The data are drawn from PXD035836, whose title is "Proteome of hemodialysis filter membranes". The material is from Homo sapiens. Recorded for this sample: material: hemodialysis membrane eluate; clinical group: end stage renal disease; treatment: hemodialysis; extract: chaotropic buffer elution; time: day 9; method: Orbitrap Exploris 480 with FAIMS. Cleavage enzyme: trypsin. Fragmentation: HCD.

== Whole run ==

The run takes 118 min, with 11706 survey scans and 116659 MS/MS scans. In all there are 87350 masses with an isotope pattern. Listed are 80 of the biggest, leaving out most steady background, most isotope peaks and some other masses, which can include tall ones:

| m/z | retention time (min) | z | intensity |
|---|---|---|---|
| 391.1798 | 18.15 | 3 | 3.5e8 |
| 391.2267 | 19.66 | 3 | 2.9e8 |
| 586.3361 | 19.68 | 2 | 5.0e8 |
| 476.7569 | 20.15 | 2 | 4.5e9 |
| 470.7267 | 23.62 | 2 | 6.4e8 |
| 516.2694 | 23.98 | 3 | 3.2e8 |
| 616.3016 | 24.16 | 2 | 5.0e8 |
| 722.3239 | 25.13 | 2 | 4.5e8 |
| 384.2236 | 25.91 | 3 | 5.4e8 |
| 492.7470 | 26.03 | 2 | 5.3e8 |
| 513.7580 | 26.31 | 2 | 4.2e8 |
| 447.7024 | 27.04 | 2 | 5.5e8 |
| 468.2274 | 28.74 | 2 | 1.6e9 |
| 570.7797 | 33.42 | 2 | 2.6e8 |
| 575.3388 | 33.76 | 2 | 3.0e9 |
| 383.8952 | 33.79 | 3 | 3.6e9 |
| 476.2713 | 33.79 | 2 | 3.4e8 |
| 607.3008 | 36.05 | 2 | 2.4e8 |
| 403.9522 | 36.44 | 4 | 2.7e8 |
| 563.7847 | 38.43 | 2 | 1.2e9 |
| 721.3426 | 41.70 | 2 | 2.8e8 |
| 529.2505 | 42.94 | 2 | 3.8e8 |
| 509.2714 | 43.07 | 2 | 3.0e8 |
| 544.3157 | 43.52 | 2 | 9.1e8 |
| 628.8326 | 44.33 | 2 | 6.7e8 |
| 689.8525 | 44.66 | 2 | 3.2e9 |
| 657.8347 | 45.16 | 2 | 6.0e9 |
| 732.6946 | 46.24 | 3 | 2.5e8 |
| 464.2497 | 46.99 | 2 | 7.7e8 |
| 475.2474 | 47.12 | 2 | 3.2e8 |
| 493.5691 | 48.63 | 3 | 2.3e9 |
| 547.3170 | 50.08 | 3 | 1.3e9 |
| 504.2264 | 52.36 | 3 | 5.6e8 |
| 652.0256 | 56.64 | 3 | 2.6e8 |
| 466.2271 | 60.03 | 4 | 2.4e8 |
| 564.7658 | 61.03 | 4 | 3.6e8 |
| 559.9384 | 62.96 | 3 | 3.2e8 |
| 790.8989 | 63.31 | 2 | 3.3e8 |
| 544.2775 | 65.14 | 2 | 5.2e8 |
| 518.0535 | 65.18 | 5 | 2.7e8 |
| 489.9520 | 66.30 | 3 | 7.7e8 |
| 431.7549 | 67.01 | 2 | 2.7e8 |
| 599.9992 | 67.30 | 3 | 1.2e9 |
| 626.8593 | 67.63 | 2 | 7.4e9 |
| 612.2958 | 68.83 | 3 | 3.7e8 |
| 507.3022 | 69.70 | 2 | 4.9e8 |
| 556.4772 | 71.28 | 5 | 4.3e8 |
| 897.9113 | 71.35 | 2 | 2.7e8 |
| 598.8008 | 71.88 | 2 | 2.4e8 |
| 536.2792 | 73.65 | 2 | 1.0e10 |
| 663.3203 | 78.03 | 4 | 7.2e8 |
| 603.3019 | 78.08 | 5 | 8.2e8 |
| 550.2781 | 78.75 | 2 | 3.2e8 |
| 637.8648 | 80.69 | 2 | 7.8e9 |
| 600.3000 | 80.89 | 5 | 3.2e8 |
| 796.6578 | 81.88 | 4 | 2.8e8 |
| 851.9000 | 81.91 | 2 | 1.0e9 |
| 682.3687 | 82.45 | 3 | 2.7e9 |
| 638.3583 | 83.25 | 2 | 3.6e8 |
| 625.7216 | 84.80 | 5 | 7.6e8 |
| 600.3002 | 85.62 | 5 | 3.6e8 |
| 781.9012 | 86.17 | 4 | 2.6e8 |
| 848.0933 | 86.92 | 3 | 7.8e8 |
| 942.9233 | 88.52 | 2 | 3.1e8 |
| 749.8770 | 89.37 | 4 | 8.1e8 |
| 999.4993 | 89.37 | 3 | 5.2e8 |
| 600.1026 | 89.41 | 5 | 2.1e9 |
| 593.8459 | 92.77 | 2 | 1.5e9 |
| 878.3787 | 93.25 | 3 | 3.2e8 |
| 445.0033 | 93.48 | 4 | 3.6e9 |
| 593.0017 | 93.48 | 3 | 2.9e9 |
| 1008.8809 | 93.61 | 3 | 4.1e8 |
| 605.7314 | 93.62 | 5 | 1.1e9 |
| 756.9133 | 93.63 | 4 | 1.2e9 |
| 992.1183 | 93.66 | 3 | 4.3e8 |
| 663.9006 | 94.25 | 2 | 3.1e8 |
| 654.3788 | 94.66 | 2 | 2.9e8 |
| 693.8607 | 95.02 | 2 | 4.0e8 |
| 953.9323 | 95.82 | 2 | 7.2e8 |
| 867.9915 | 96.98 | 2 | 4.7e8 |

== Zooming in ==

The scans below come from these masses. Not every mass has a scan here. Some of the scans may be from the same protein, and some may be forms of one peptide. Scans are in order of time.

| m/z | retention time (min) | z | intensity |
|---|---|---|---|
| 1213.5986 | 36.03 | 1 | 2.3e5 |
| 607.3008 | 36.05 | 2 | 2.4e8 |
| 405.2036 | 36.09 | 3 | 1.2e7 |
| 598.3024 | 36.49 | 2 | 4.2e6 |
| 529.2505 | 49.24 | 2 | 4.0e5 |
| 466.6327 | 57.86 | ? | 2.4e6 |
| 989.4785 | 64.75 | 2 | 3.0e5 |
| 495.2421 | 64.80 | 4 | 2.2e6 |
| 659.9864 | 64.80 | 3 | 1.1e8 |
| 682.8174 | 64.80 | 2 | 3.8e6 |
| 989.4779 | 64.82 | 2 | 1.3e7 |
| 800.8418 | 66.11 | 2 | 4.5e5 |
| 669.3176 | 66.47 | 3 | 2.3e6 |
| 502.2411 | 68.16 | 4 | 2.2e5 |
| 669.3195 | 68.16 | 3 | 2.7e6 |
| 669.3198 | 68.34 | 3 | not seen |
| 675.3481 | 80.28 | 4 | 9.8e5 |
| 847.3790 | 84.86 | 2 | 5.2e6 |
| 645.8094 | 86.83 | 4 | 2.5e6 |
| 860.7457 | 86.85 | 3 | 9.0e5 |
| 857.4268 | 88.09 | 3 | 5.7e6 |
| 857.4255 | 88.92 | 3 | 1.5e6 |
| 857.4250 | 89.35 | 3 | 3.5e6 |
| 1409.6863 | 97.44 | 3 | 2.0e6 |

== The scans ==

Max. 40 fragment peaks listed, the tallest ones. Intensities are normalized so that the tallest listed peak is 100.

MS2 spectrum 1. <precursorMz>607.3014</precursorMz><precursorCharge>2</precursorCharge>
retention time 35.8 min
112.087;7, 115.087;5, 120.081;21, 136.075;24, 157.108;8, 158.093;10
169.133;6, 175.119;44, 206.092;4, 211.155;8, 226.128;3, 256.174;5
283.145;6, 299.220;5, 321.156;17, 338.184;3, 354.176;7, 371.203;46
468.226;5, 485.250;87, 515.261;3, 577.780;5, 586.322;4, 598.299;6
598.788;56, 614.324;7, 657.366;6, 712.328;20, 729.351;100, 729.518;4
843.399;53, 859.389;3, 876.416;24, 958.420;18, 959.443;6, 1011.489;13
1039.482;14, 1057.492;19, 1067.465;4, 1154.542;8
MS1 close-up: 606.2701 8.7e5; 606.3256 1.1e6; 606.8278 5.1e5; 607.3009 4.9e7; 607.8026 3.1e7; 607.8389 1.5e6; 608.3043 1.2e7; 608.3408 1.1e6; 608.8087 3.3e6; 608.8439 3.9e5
Peak annotations:
112.09 → imm(R-NH3)
120.08 → imm(F)
136.08 → imm(Y)
157.11 → y1-H2O
158.09 → y1-NH3
175.12 → y1
256.17 → b2
321.16 → y2-NH3
338.18 → y2
354.18 → b3-NH3
371.20 → b3
468.23 → y3-NH3
485.25 → y3
515.26 → b5
598.30 → prec-H2O(2+)
598.79 → prec-NH3(2+)
614.32 → b6
712.33 → b7-NH3
729.35 → b7
843.40 → y7
859.39 → b8-NH3
876.42 → b8
958.42 → y8
1011.49 → a9
1039.48 → b9
1057.49 → y9
Top candidate: RVDGSVDFYR
Certainty: high

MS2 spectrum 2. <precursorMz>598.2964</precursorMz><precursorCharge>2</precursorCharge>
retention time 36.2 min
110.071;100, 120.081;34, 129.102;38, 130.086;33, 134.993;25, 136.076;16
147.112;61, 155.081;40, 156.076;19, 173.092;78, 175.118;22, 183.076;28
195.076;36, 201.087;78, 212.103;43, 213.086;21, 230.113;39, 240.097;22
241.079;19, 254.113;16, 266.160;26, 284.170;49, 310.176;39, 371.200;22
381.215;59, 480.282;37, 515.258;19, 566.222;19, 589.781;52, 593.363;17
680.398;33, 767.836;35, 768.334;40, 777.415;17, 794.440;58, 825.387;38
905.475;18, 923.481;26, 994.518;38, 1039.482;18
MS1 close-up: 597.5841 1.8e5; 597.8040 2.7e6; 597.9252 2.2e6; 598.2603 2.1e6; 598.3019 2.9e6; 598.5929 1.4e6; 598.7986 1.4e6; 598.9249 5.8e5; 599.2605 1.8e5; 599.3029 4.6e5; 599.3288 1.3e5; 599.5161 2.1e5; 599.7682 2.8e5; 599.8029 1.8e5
Peak annotations:
120.08 → imm(F)
136.08 → imm(Y)
175.12 → y1
371.20 → b3
515.26 → b5
589.78 → prec-NH3(2+)
825.39 → y7
1039.48 → y9
Top candidate: RVDGSVD[Dehydrated]FYR
Certainty: very low
Alternative assignments: RVDGS[Dehydrated]VDFYR [very low]
The fragments leave the site open.

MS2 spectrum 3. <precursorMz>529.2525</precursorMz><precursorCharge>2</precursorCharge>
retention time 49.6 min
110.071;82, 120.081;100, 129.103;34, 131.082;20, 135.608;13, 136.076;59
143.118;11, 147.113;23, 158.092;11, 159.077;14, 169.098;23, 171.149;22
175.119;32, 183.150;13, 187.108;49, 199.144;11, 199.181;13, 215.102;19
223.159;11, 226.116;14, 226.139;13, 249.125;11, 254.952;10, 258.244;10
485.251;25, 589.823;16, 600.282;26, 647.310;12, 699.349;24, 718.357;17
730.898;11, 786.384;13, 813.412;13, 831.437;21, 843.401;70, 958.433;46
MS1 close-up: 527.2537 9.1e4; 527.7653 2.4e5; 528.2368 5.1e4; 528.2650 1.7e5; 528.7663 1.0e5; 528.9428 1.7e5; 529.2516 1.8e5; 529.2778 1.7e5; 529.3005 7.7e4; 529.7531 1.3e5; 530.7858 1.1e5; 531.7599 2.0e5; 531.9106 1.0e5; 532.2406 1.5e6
Compared with scan 1, this peptide measures about 156.10 Da lighter. Recurring here: that scan's y1, y3, y7 and y8. Moved by the same mass: scan 1's b3 to 215.10 (b2 here).
Peak annotations:
120.08 → imm(F)
136.08 → imm(Y)
158.09 → y1-NH3
175.12 → y1
187.11 → a2
215.10 → b2
485.25 → y3
600.28 → y4
699.35 → y5
786.38 → y6
843.40 → y7
958.43 → y8
Top candidate: VDGSVDFYR
Certainty: high

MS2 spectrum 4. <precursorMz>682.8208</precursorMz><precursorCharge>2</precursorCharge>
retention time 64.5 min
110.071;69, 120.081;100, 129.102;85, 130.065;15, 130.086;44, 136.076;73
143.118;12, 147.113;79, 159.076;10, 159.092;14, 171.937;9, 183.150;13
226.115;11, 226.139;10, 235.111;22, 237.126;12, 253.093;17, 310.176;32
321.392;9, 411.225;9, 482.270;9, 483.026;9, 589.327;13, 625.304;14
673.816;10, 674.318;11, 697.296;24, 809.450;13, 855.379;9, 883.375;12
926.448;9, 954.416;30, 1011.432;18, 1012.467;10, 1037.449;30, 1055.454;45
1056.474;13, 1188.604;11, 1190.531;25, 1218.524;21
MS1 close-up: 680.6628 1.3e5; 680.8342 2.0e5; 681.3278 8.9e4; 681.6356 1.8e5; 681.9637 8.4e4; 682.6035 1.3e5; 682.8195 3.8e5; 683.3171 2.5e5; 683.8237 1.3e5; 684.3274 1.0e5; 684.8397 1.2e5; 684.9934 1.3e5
Peak annotations:
120.08 → imm(F)
129.10 → y1-H2O
130.09 → y1-NH3
136.08 → imm(Y)
147.11 → y1
159.09 → imm(W)
235.11 → a2
310.18 → y2
411.23 → y3
625.30 → y9(2+)
673.82 → prec-H2O(2+)
674.32 → prec-H2O(2+) isotope
697.30 → b5
855.38 → a6
883.38 → b6
954.42 → b7
1037.45 → b8-H2O
1055.45 → b8
1190.53 → a9
1218.52 → b9
Top candidate: DFYRDWATYK
Certainty: high

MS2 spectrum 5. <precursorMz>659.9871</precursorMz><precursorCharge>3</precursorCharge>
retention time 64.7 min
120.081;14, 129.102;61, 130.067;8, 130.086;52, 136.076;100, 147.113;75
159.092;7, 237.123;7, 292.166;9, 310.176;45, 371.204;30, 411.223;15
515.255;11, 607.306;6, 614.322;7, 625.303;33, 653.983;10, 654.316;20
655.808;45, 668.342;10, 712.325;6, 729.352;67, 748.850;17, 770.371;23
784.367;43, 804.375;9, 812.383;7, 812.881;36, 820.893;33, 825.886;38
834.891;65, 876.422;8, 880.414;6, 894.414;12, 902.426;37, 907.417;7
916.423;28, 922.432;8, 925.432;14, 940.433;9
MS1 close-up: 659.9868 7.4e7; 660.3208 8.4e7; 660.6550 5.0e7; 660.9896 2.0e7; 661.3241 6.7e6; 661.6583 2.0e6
Compared with scan 4, the neutral mass is about 613.31 Da heavier. The two peak together, so the shorter may have broken off the longer in the ion source. Recurring here: scan 4's y1, y2, y3 and y9(2+).
Peak annotations:
120.08 → b2-NH3(2+)
129.10 → y1-H2O
130.09 → y1-NH3
136.08 → imm(Y)
147.11 → y1
159.09 → imm(W)
292.17 → y2-H2O
310.18 → y2
371.20 → b3
411.22 → y3
515.26 → b5
614.32 → b6
625.30 → y9(2+)
653.98 → prec-H2O(3+)
654.32 → prec-NH3(3+)
655.81 → b11(2+)
668.34 → y5
712.33 → b7-NH3
729.35 → b7
748.85 → b12(2+)
784.37 → b13(2+)
804.38 → y13(2+)
825.89 → b14-H2O(2+)
834.89 → b14(2+)
876.42 → b8
902.43 → y15-H2O(2+)
907.42 → b15-H2O(2+)
916.42 → b15(2+)
922.43 → y7-NH3
Top candidate: RVDGSVDFYRDWATYK
Certainty: high

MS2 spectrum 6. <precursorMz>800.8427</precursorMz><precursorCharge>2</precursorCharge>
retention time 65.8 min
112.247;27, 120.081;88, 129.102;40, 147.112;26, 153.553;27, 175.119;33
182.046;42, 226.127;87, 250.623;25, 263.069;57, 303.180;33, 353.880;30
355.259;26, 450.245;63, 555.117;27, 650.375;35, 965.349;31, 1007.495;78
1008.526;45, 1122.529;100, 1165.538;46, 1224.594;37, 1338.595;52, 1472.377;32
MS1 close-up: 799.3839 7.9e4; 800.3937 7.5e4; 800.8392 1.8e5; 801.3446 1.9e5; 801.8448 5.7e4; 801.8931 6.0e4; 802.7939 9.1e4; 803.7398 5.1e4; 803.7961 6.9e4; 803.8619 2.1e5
Peak annotations:
120.08 → imm(F)
175.12 → y1
263.07 → b2
303.18 → y2
450.25 → y3
650.38 → y5
1007.50 → y9
1122.53 → y10
1338.60 → y12
Top candidate: DM[Oxidation]DTDGGGWTVFQR
Certainty: high

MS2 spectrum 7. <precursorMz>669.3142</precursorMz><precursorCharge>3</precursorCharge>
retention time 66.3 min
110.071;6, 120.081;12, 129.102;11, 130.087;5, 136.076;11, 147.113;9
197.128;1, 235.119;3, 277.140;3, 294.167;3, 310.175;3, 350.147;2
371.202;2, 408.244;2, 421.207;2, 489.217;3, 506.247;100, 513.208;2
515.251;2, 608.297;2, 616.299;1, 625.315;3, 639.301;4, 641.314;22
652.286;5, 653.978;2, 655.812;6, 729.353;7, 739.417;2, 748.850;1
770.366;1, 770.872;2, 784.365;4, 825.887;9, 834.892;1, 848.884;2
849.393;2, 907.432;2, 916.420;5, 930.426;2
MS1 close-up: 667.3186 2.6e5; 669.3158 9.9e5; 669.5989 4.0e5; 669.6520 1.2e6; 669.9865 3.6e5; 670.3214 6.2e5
Relative to scan 5, this peptide measures about 27.98 Da heavier. The peaks in common include that scan's b3, b5, b7, b11(2+), b12(2+), b13(2+), y1 and y2. Moved by the same mass, divided by the ion's charge: scan 5's b14(2+) to 848.88, b15(2+) to 930.43, y9(2+) to 639.30.
Peak annotations:
120.08 → b2-NH3(2+)
129.10 → y1-H2O
130.09 → y1-NH3
136.08 → imm(Y)
147.11 → y1
310.18 → y2
371.20 → b3
421.21 → y3-H2O
515.25 → b5
639.30 → y9(2+)
655.81 → b11(2+)
729.35 → b7
748.85 → b12(2+)
784.37 → b13(2+)
848.88 → b14(2+)
916.42 → y15-H2O(2+)
930.43 → b15(2+)
Top candidate: RVDGSVDFYRDWAT[Formyl]YK
Certainty: fairly high

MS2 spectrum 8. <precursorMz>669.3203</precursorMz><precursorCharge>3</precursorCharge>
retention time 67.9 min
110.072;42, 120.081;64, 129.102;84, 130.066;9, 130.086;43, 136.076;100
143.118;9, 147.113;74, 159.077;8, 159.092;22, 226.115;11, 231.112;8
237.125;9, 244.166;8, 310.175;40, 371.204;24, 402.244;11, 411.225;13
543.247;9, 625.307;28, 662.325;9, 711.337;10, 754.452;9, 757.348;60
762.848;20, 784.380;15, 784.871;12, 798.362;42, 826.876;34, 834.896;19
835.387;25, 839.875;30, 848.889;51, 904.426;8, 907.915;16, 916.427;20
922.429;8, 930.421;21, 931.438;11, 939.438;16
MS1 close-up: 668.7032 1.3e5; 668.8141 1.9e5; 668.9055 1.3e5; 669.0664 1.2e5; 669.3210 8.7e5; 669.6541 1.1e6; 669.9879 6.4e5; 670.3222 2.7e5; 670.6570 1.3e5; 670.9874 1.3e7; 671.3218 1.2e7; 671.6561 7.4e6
The same precursor as scan 7, but 2 min later. A modification may sit on another residue here, which would move the fragments between the two sites. Recurring here: that scan's b3, b14(2+), b15(2+), y1 and y2.
Peak annotations:
120.08 → b2-NH3(2+)
129.10 → y1-H2O
130.09 → y1-NH3
136.08 → imm(Y)
147.11 → y1
159.09 → imm(W)
310.18 → y2
371.20 → b3
411.23 → y3
543.25 → b5
625.31 → y9(2+)
757.35 → b7
762.85 → b12(2+)
798.36 → b13(2+)
839.88 → b14-H2O(2+)
848.89 → b14(2+)
904.43 → b8
916.43 → y15-H2O(2+)
922.43 → y7-NH3
930.42 → b15(2+)
Top candidate: RVDGS[Formyl]VDFYRDWATYK
Certainty: fairly high

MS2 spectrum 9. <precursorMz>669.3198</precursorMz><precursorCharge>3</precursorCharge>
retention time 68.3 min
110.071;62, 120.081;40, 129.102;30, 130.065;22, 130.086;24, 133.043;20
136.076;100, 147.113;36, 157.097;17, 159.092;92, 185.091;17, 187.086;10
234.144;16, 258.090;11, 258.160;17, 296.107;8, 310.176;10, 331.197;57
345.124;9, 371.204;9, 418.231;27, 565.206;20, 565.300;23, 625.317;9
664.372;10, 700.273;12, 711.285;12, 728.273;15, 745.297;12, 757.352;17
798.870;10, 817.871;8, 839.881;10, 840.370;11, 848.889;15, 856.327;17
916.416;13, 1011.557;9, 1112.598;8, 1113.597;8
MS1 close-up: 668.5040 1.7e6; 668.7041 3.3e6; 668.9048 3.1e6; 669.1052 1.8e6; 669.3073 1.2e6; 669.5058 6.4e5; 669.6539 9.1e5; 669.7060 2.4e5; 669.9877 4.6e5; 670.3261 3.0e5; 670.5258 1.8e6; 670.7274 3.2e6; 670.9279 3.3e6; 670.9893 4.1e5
Peak annotations:
120.08 → b2-NH3(2+)
129.10 → y1-H2O
130.09 → y1-NH3
136.08 → imm(Y)
147.11 → y1
159.09 → imm(W)
310.18 → y2
371.20 → b3
757.35 → b7
839.88 → b14-H2O(2+)
840.37 → b14-NH3(2+)
848.89 → b14(2+)
916.42 → y15-H2O(2+)
Top candidate: RVDGS[Formyl]VDFYRDWATYK
Certainty: very low

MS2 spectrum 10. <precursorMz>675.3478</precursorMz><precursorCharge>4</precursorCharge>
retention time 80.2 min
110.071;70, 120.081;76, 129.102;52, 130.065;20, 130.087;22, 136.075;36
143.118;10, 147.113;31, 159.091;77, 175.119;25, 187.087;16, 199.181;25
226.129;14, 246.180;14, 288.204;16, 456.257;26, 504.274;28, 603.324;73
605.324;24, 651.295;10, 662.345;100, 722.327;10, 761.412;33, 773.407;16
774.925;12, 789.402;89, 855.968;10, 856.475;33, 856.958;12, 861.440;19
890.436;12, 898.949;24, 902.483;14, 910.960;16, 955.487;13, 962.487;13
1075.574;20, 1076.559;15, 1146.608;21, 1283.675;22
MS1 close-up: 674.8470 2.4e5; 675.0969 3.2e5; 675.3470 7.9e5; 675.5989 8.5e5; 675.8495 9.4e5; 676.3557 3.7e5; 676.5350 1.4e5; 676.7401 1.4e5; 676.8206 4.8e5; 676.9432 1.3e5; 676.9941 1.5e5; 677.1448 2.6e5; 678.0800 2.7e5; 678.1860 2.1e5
Peak annotations:
110.07 → imm(H)
120.08 → imm(F)
159.09 → imm(W)
175.12 → y1
288.20 → y2
456.26 → b4
504.27 → y4
603.32 → b5
605.32 → y5
662.35 → y6
761.41 → a6
789.40 → b6
861.44 → y8
890.44 → y17-NH3(2+)
898.95 → y17(2+)
902.48 → b7
910.96 → b16-NH3(2+)
955.49 → y18(2+)
962.49 → y9
1075.57 → y10
1146.61 → y11
1283.68 → y12
Top candidate: RLGEFWLGNDNIHALTAQGTSELR
Certainty: high

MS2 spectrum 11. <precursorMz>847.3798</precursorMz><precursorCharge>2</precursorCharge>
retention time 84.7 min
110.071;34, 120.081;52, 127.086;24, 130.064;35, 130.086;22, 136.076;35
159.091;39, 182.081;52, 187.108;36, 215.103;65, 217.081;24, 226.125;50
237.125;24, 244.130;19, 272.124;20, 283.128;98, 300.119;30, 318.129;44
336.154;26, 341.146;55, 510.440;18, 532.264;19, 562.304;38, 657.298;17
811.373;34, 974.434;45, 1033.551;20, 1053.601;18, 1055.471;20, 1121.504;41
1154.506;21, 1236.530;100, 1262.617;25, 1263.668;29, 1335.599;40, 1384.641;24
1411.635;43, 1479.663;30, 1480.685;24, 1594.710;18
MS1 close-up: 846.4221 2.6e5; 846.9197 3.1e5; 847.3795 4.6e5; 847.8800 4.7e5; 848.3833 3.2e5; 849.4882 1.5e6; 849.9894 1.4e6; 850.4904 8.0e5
Compared with scan 3, the neutral mass is about 636.25 Da heavier. Recurring here: that scan's b2. Moved by the same mass: scan 3's y1 to 811.37 (y6 here), y3 to 1121.50 (y8 here), y4 to 1236.53 (y9 here), y5 to 1335.60 (y10 here), y7 to 1479.66 (y12 here).
Peak annotations:
120.08 → imm(F)
136.08 → imm(Y)
159.09 → imm(W)
182.08 → y1
187.11 → a2
215.10 → b2
244.13 → a3
272.12 → b3
283.13 → y2
336.15 → y3-H2O
341.15 → b4-H2O
811.37 → y6
974.43 → y7
1121.50 → y8
1154.51 → b10
1236.53 → y9
1335.60 → y10
1411.64 → b12
1479.66 → y12
Top candidate: VDGSVDFYRDWATY
Certainty: high

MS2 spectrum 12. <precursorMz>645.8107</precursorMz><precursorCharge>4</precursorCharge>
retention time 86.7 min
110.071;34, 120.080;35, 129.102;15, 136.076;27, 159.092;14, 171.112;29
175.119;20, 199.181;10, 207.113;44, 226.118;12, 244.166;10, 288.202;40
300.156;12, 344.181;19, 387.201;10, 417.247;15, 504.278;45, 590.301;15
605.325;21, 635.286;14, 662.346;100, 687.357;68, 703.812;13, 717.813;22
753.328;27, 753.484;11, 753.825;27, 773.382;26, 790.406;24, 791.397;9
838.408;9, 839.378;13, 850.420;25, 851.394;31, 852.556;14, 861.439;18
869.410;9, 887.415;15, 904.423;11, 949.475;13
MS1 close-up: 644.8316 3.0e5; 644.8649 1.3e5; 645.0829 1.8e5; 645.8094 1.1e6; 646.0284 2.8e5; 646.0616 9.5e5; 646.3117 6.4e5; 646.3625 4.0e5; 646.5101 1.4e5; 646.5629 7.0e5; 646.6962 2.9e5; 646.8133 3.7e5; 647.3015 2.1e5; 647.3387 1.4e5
Compared with scan 10, this peptide measures about 118.15 Da lighter. Recurring here: that scan's y1, y2, y4, y5, y6 and y8.
Peak annotations:
110.07 → imm(H)
120.08 → imm(F)
159.09 → imm(W)
171.11 → b2
175.12 → y1
288.20 → y2
300.16 → b3
417.25 → y3
504.28 → y4
605.33 → y5
662.35 → y6
717.81 → b12(2+)
753.33 → b13(2+)
753.83 → b13(2+) isotope
773.38 → y7-NH3
790.41 → y7
851.39 → b15-H2O(2+)
861.44 → y8
Top candidate: LGEFWLGNDNIHALTAQGTSELR with a calcium ion in place of two protons (+37.947 Da); the site is not settled
Certainty: fairly high

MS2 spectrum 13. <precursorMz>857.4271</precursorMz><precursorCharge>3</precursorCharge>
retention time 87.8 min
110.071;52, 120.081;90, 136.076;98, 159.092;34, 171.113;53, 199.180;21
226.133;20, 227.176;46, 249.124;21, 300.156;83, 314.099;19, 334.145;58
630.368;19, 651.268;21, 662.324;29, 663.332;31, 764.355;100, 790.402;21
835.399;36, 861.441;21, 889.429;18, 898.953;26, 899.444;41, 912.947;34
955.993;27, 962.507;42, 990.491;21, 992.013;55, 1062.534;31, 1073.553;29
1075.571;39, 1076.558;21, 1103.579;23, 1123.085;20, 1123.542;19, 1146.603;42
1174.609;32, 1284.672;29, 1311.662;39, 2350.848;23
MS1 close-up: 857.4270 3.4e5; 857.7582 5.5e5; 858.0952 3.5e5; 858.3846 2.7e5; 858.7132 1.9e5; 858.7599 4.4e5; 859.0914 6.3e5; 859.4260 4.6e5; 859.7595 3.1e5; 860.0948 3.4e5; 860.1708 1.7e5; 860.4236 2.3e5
Peak annotations:
110.07 → imm(H)
120.08 → imm(F)
159.09 → imm(W)
171.11 → b2
300.16 → b3
790.40 → y7
861.44 → y8
899.44 → b8-H2O
912.95 → y17(2+)
990.49 → y9
1062.53 → y19(2+)
1103.58 → y10
1174.61 → y11
1311.66 → y12
Top candidate: LGEFWLGNDNIHALT[Formyl]AQGTSELR
Certainty: very low

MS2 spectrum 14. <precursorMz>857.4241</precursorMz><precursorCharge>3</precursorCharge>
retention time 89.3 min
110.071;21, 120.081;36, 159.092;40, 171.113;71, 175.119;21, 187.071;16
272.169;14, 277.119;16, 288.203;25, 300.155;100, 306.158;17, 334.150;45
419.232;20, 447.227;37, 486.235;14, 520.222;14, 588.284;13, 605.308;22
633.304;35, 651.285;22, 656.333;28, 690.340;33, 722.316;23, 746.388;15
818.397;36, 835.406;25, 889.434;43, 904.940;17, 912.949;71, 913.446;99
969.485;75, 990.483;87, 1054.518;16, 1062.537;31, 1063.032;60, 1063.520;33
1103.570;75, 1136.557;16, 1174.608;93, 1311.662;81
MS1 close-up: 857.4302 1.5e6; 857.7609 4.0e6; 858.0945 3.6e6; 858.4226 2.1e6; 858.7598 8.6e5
Against scan 12, the neutral mass is about 9.96 Da lighter. Shared peaks include that scan's b2, b3, y1 and y2.
Peak annotations:
110.07 → imm(H)
120.08 → imm(F)
159.09 → imm(W)
171.11 → b2
175.12 → y1
187.07 → internal-GE
277.12 → internal-EF
288.20 → y2
300.16 → b3
419.23 → a4
447.23 → b4
520.22 → internal-GEFW
605.31 → a5
633.30 → b5
656.33 → y12(2+)
690.34 → y6
746.39 → b6
818.40 → y7
889.43 → y8
912.95 → y17(2+)
913.45 → y17(2+) isotope
969.49 → b18(2+)
990.48 → y9
1062.54 → y19(2+)
1063.03 → y19(2+) isotope
1103.57 → y10
1174.61 → y11
1311.66 → y12
Top candidate: LGEFWLGNDNIHALTAQGTS[Formyl]ELR
Certainty: low
Alternative assignments: LGEFWLGNDNIHALTAQGT[Formyl]SELR [very low]
The fragments leave the site open.

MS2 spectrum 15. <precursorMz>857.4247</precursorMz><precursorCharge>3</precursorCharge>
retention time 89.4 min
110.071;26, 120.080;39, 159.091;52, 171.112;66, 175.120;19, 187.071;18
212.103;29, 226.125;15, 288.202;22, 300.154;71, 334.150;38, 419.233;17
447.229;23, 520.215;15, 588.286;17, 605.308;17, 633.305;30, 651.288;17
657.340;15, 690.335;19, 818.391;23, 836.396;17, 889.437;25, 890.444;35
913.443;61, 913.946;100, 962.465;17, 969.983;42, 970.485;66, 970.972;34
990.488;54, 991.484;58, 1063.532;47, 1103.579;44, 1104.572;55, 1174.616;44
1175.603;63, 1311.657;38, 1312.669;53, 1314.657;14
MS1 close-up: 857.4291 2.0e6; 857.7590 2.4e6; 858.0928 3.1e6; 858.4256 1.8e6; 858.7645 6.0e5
Compared with scan 12, this peptide measures about 9.96 Da lighter. Shared peaks include scan 12's b2, b3, y1 and y2.
Peak annotations:
110.07 → imm(H)
120.08 → imm(F)
159.09 → imm(W)
171.11 → b2
175.12 → y1
187.07 → internal-GE
288.20 → y2
300.15 → b3
447.23 → b4
605.31 → a5
633.31 → b5
690.34 → y6
818.39 → y7
889.44 → y8
990.49 → y9
991.48 → y9 isotope
1103.58 → y10
1174.62 → y11
1311.66 → y12
1312.67 → y12 isotope
Top candidate: LGEFWLGNDNIHALTAQGTS[Formyl]ELR
Certainty: low
Alternative assignments: LGEFWLGNDNIHALTAQGT[Formyl]SELR [very low]
The fragments leave the site open.

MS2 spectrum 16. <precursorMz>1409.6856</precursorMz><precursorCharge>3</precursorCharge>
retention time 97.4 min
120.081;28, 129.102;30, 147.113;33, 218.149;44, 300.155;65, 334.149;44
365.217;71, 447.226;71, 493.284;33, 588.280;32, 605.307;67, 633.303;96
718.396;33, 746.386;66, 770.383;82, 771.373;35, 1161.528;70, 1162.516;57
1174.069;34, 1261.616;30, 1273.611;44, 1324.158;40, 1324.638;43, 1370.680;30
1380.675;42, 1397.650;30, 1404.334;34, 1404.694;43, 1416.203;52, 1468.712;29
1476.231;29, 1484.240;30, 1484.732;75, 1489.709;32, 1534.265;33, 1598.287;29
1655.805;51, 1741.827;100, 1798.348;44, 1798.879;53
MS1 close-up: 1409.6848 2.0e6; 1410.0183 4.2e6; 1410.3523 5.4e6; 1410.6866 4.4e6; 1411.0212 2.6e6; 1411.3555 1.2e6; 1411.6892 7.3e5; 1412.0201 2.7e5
Peak annotations:
120.08 → imm(F)
129.10 → y1-H2O
147.11 → y1
218.15 → y2
300.16 → b3
365.22 → y3
447.23 → b4
493.28 → y4
605.31 → a5
633.30 → b5
718.40 → a6
746.39 → b6
771.37 → y6
1162.52 → y9
1174.07 → y20(2+)
1273.61 → y22(2+)
1380.68 → y24(2+)
1416.20 → y25(2+)
1476.23 → y26-NH3(2+)
1484.73 → y26(2+)
1489.71 → y12
1598.29 → y28(2+)
1655.81 → y29(2+)
Top candidate: LGEFWLGNDNIHALTAQGTSELRVDLVDFEDN[Deamidated]YQFAK
Certainty: very low
Alternative assignments: LGEFWLGNDNIHALTAQ[Deamidated]GTSELRVDLVDFEDNYQFAK [very low]; LGEFWLGNDN[Deamidated]IHALTAQGTSELRVDLVDFEDNYQFAK [very low]
The fragments leave the site open.

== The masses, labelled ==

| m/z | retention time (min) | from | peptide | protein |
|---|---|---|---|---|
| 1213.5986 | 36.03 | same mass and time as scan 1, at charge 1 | RVDGSVDFYR | FCN2 |
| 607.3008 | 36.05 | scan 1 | RVDGSVDFYR | FCN2 |
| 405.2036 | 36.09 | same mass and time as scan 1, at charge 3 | RVDGSVDFYR | FCN2 |
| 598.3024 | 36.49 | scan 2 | RVDGSVD[Dehydrated]FYR (only a guess) | FCN2, if the peptide is right |
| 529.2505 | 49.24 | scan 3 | VDGSVDFYR | FCN2 |
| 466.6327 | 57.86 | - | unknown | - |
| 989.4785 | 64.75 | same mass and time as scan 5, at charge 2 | RVDGSVDFYRDWATYK | FCN2 |
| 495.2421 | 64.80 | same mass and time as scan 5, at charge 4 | RVDGSVDFYRDWATYK | FCN2 |
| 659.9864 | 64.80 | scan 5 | RVDGSVDFYRDWATYK | FCN2 |
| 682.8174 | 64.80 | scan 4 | DFYRDWATYK | FCN2 |
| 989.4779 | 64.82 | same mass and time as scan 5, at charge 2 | RVDGSVDFYRDWATYK | FCN2 |
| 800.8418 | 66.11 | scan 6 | DM[Oxidation]DTDGGGWTVFQR | FCN2 (or a close relative) |
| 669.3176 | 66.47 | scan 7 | RVDGSVDFYRDWAT[Formyl]YK | FCN2 |
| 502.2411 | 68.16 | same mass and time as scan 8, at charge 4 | RVDGS[Formyl]VDFYRDWATYK | FCN2 |
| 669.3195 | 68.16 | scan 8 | RVDGS[Formyl]VDFYRDWATYK | FCN2 |
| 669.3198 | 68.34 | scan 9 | RVDGS[Formyl]VDFYRDWATYK (only a guess) | FCN2, if the peptide is right |
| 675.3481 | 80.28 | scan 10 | RLGEFWLGNDNIHALTAQGTSELR | FCN2 |
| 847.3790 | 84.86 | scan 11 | VDGSVDFYRDWATY | FCN2 |
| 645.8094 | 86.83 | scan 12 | LGEFWLGNDNIHALTAQGTSELR plus a calcium ion in place of two protons (+37.947 Da), site not determined | FCN2 |
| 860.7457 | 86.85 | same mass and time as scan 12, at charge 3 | LGEFWLGNDNIHALTAQGTSELR and a calcium ion in place of two protons (+37.947 Da), position not fixed by the fragments | FCN2 |
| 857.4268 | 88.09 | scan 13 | LGEFWLGNDNIHALT[Formyl]AQGTSELR (only a guess) | FCN2, if the peptide is right |
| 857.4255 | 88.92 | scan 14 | LGEFWLGNDNIHALTAQGTS[Formyl]ELR (site uncertain) | FCN2 |
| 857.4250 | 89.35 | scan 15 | LGEFWLGNDNIHALTAQGTS[Formyl]ELR (site uncertain) | FCN2 |
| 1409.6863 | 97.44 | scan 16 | LGEFWLGNDNIHALTAQGTSELRVDLVDFEDN[Deamidated]YQFAK (only a guess) | FCN2, if the peptide is right |

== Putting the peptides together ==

- Scans 1, 3, 4, 5, 6, 7, 8, 10, 11, 12, 14 and 15: 8 peptides of Ficolin-2 (FCN2, Q15485). These scans cover residues 134-163 and 169-192 of its 313 residues. 1 of the peptides could also come from a close relative. Scans 2, 9, 13 and 16 may belong here too.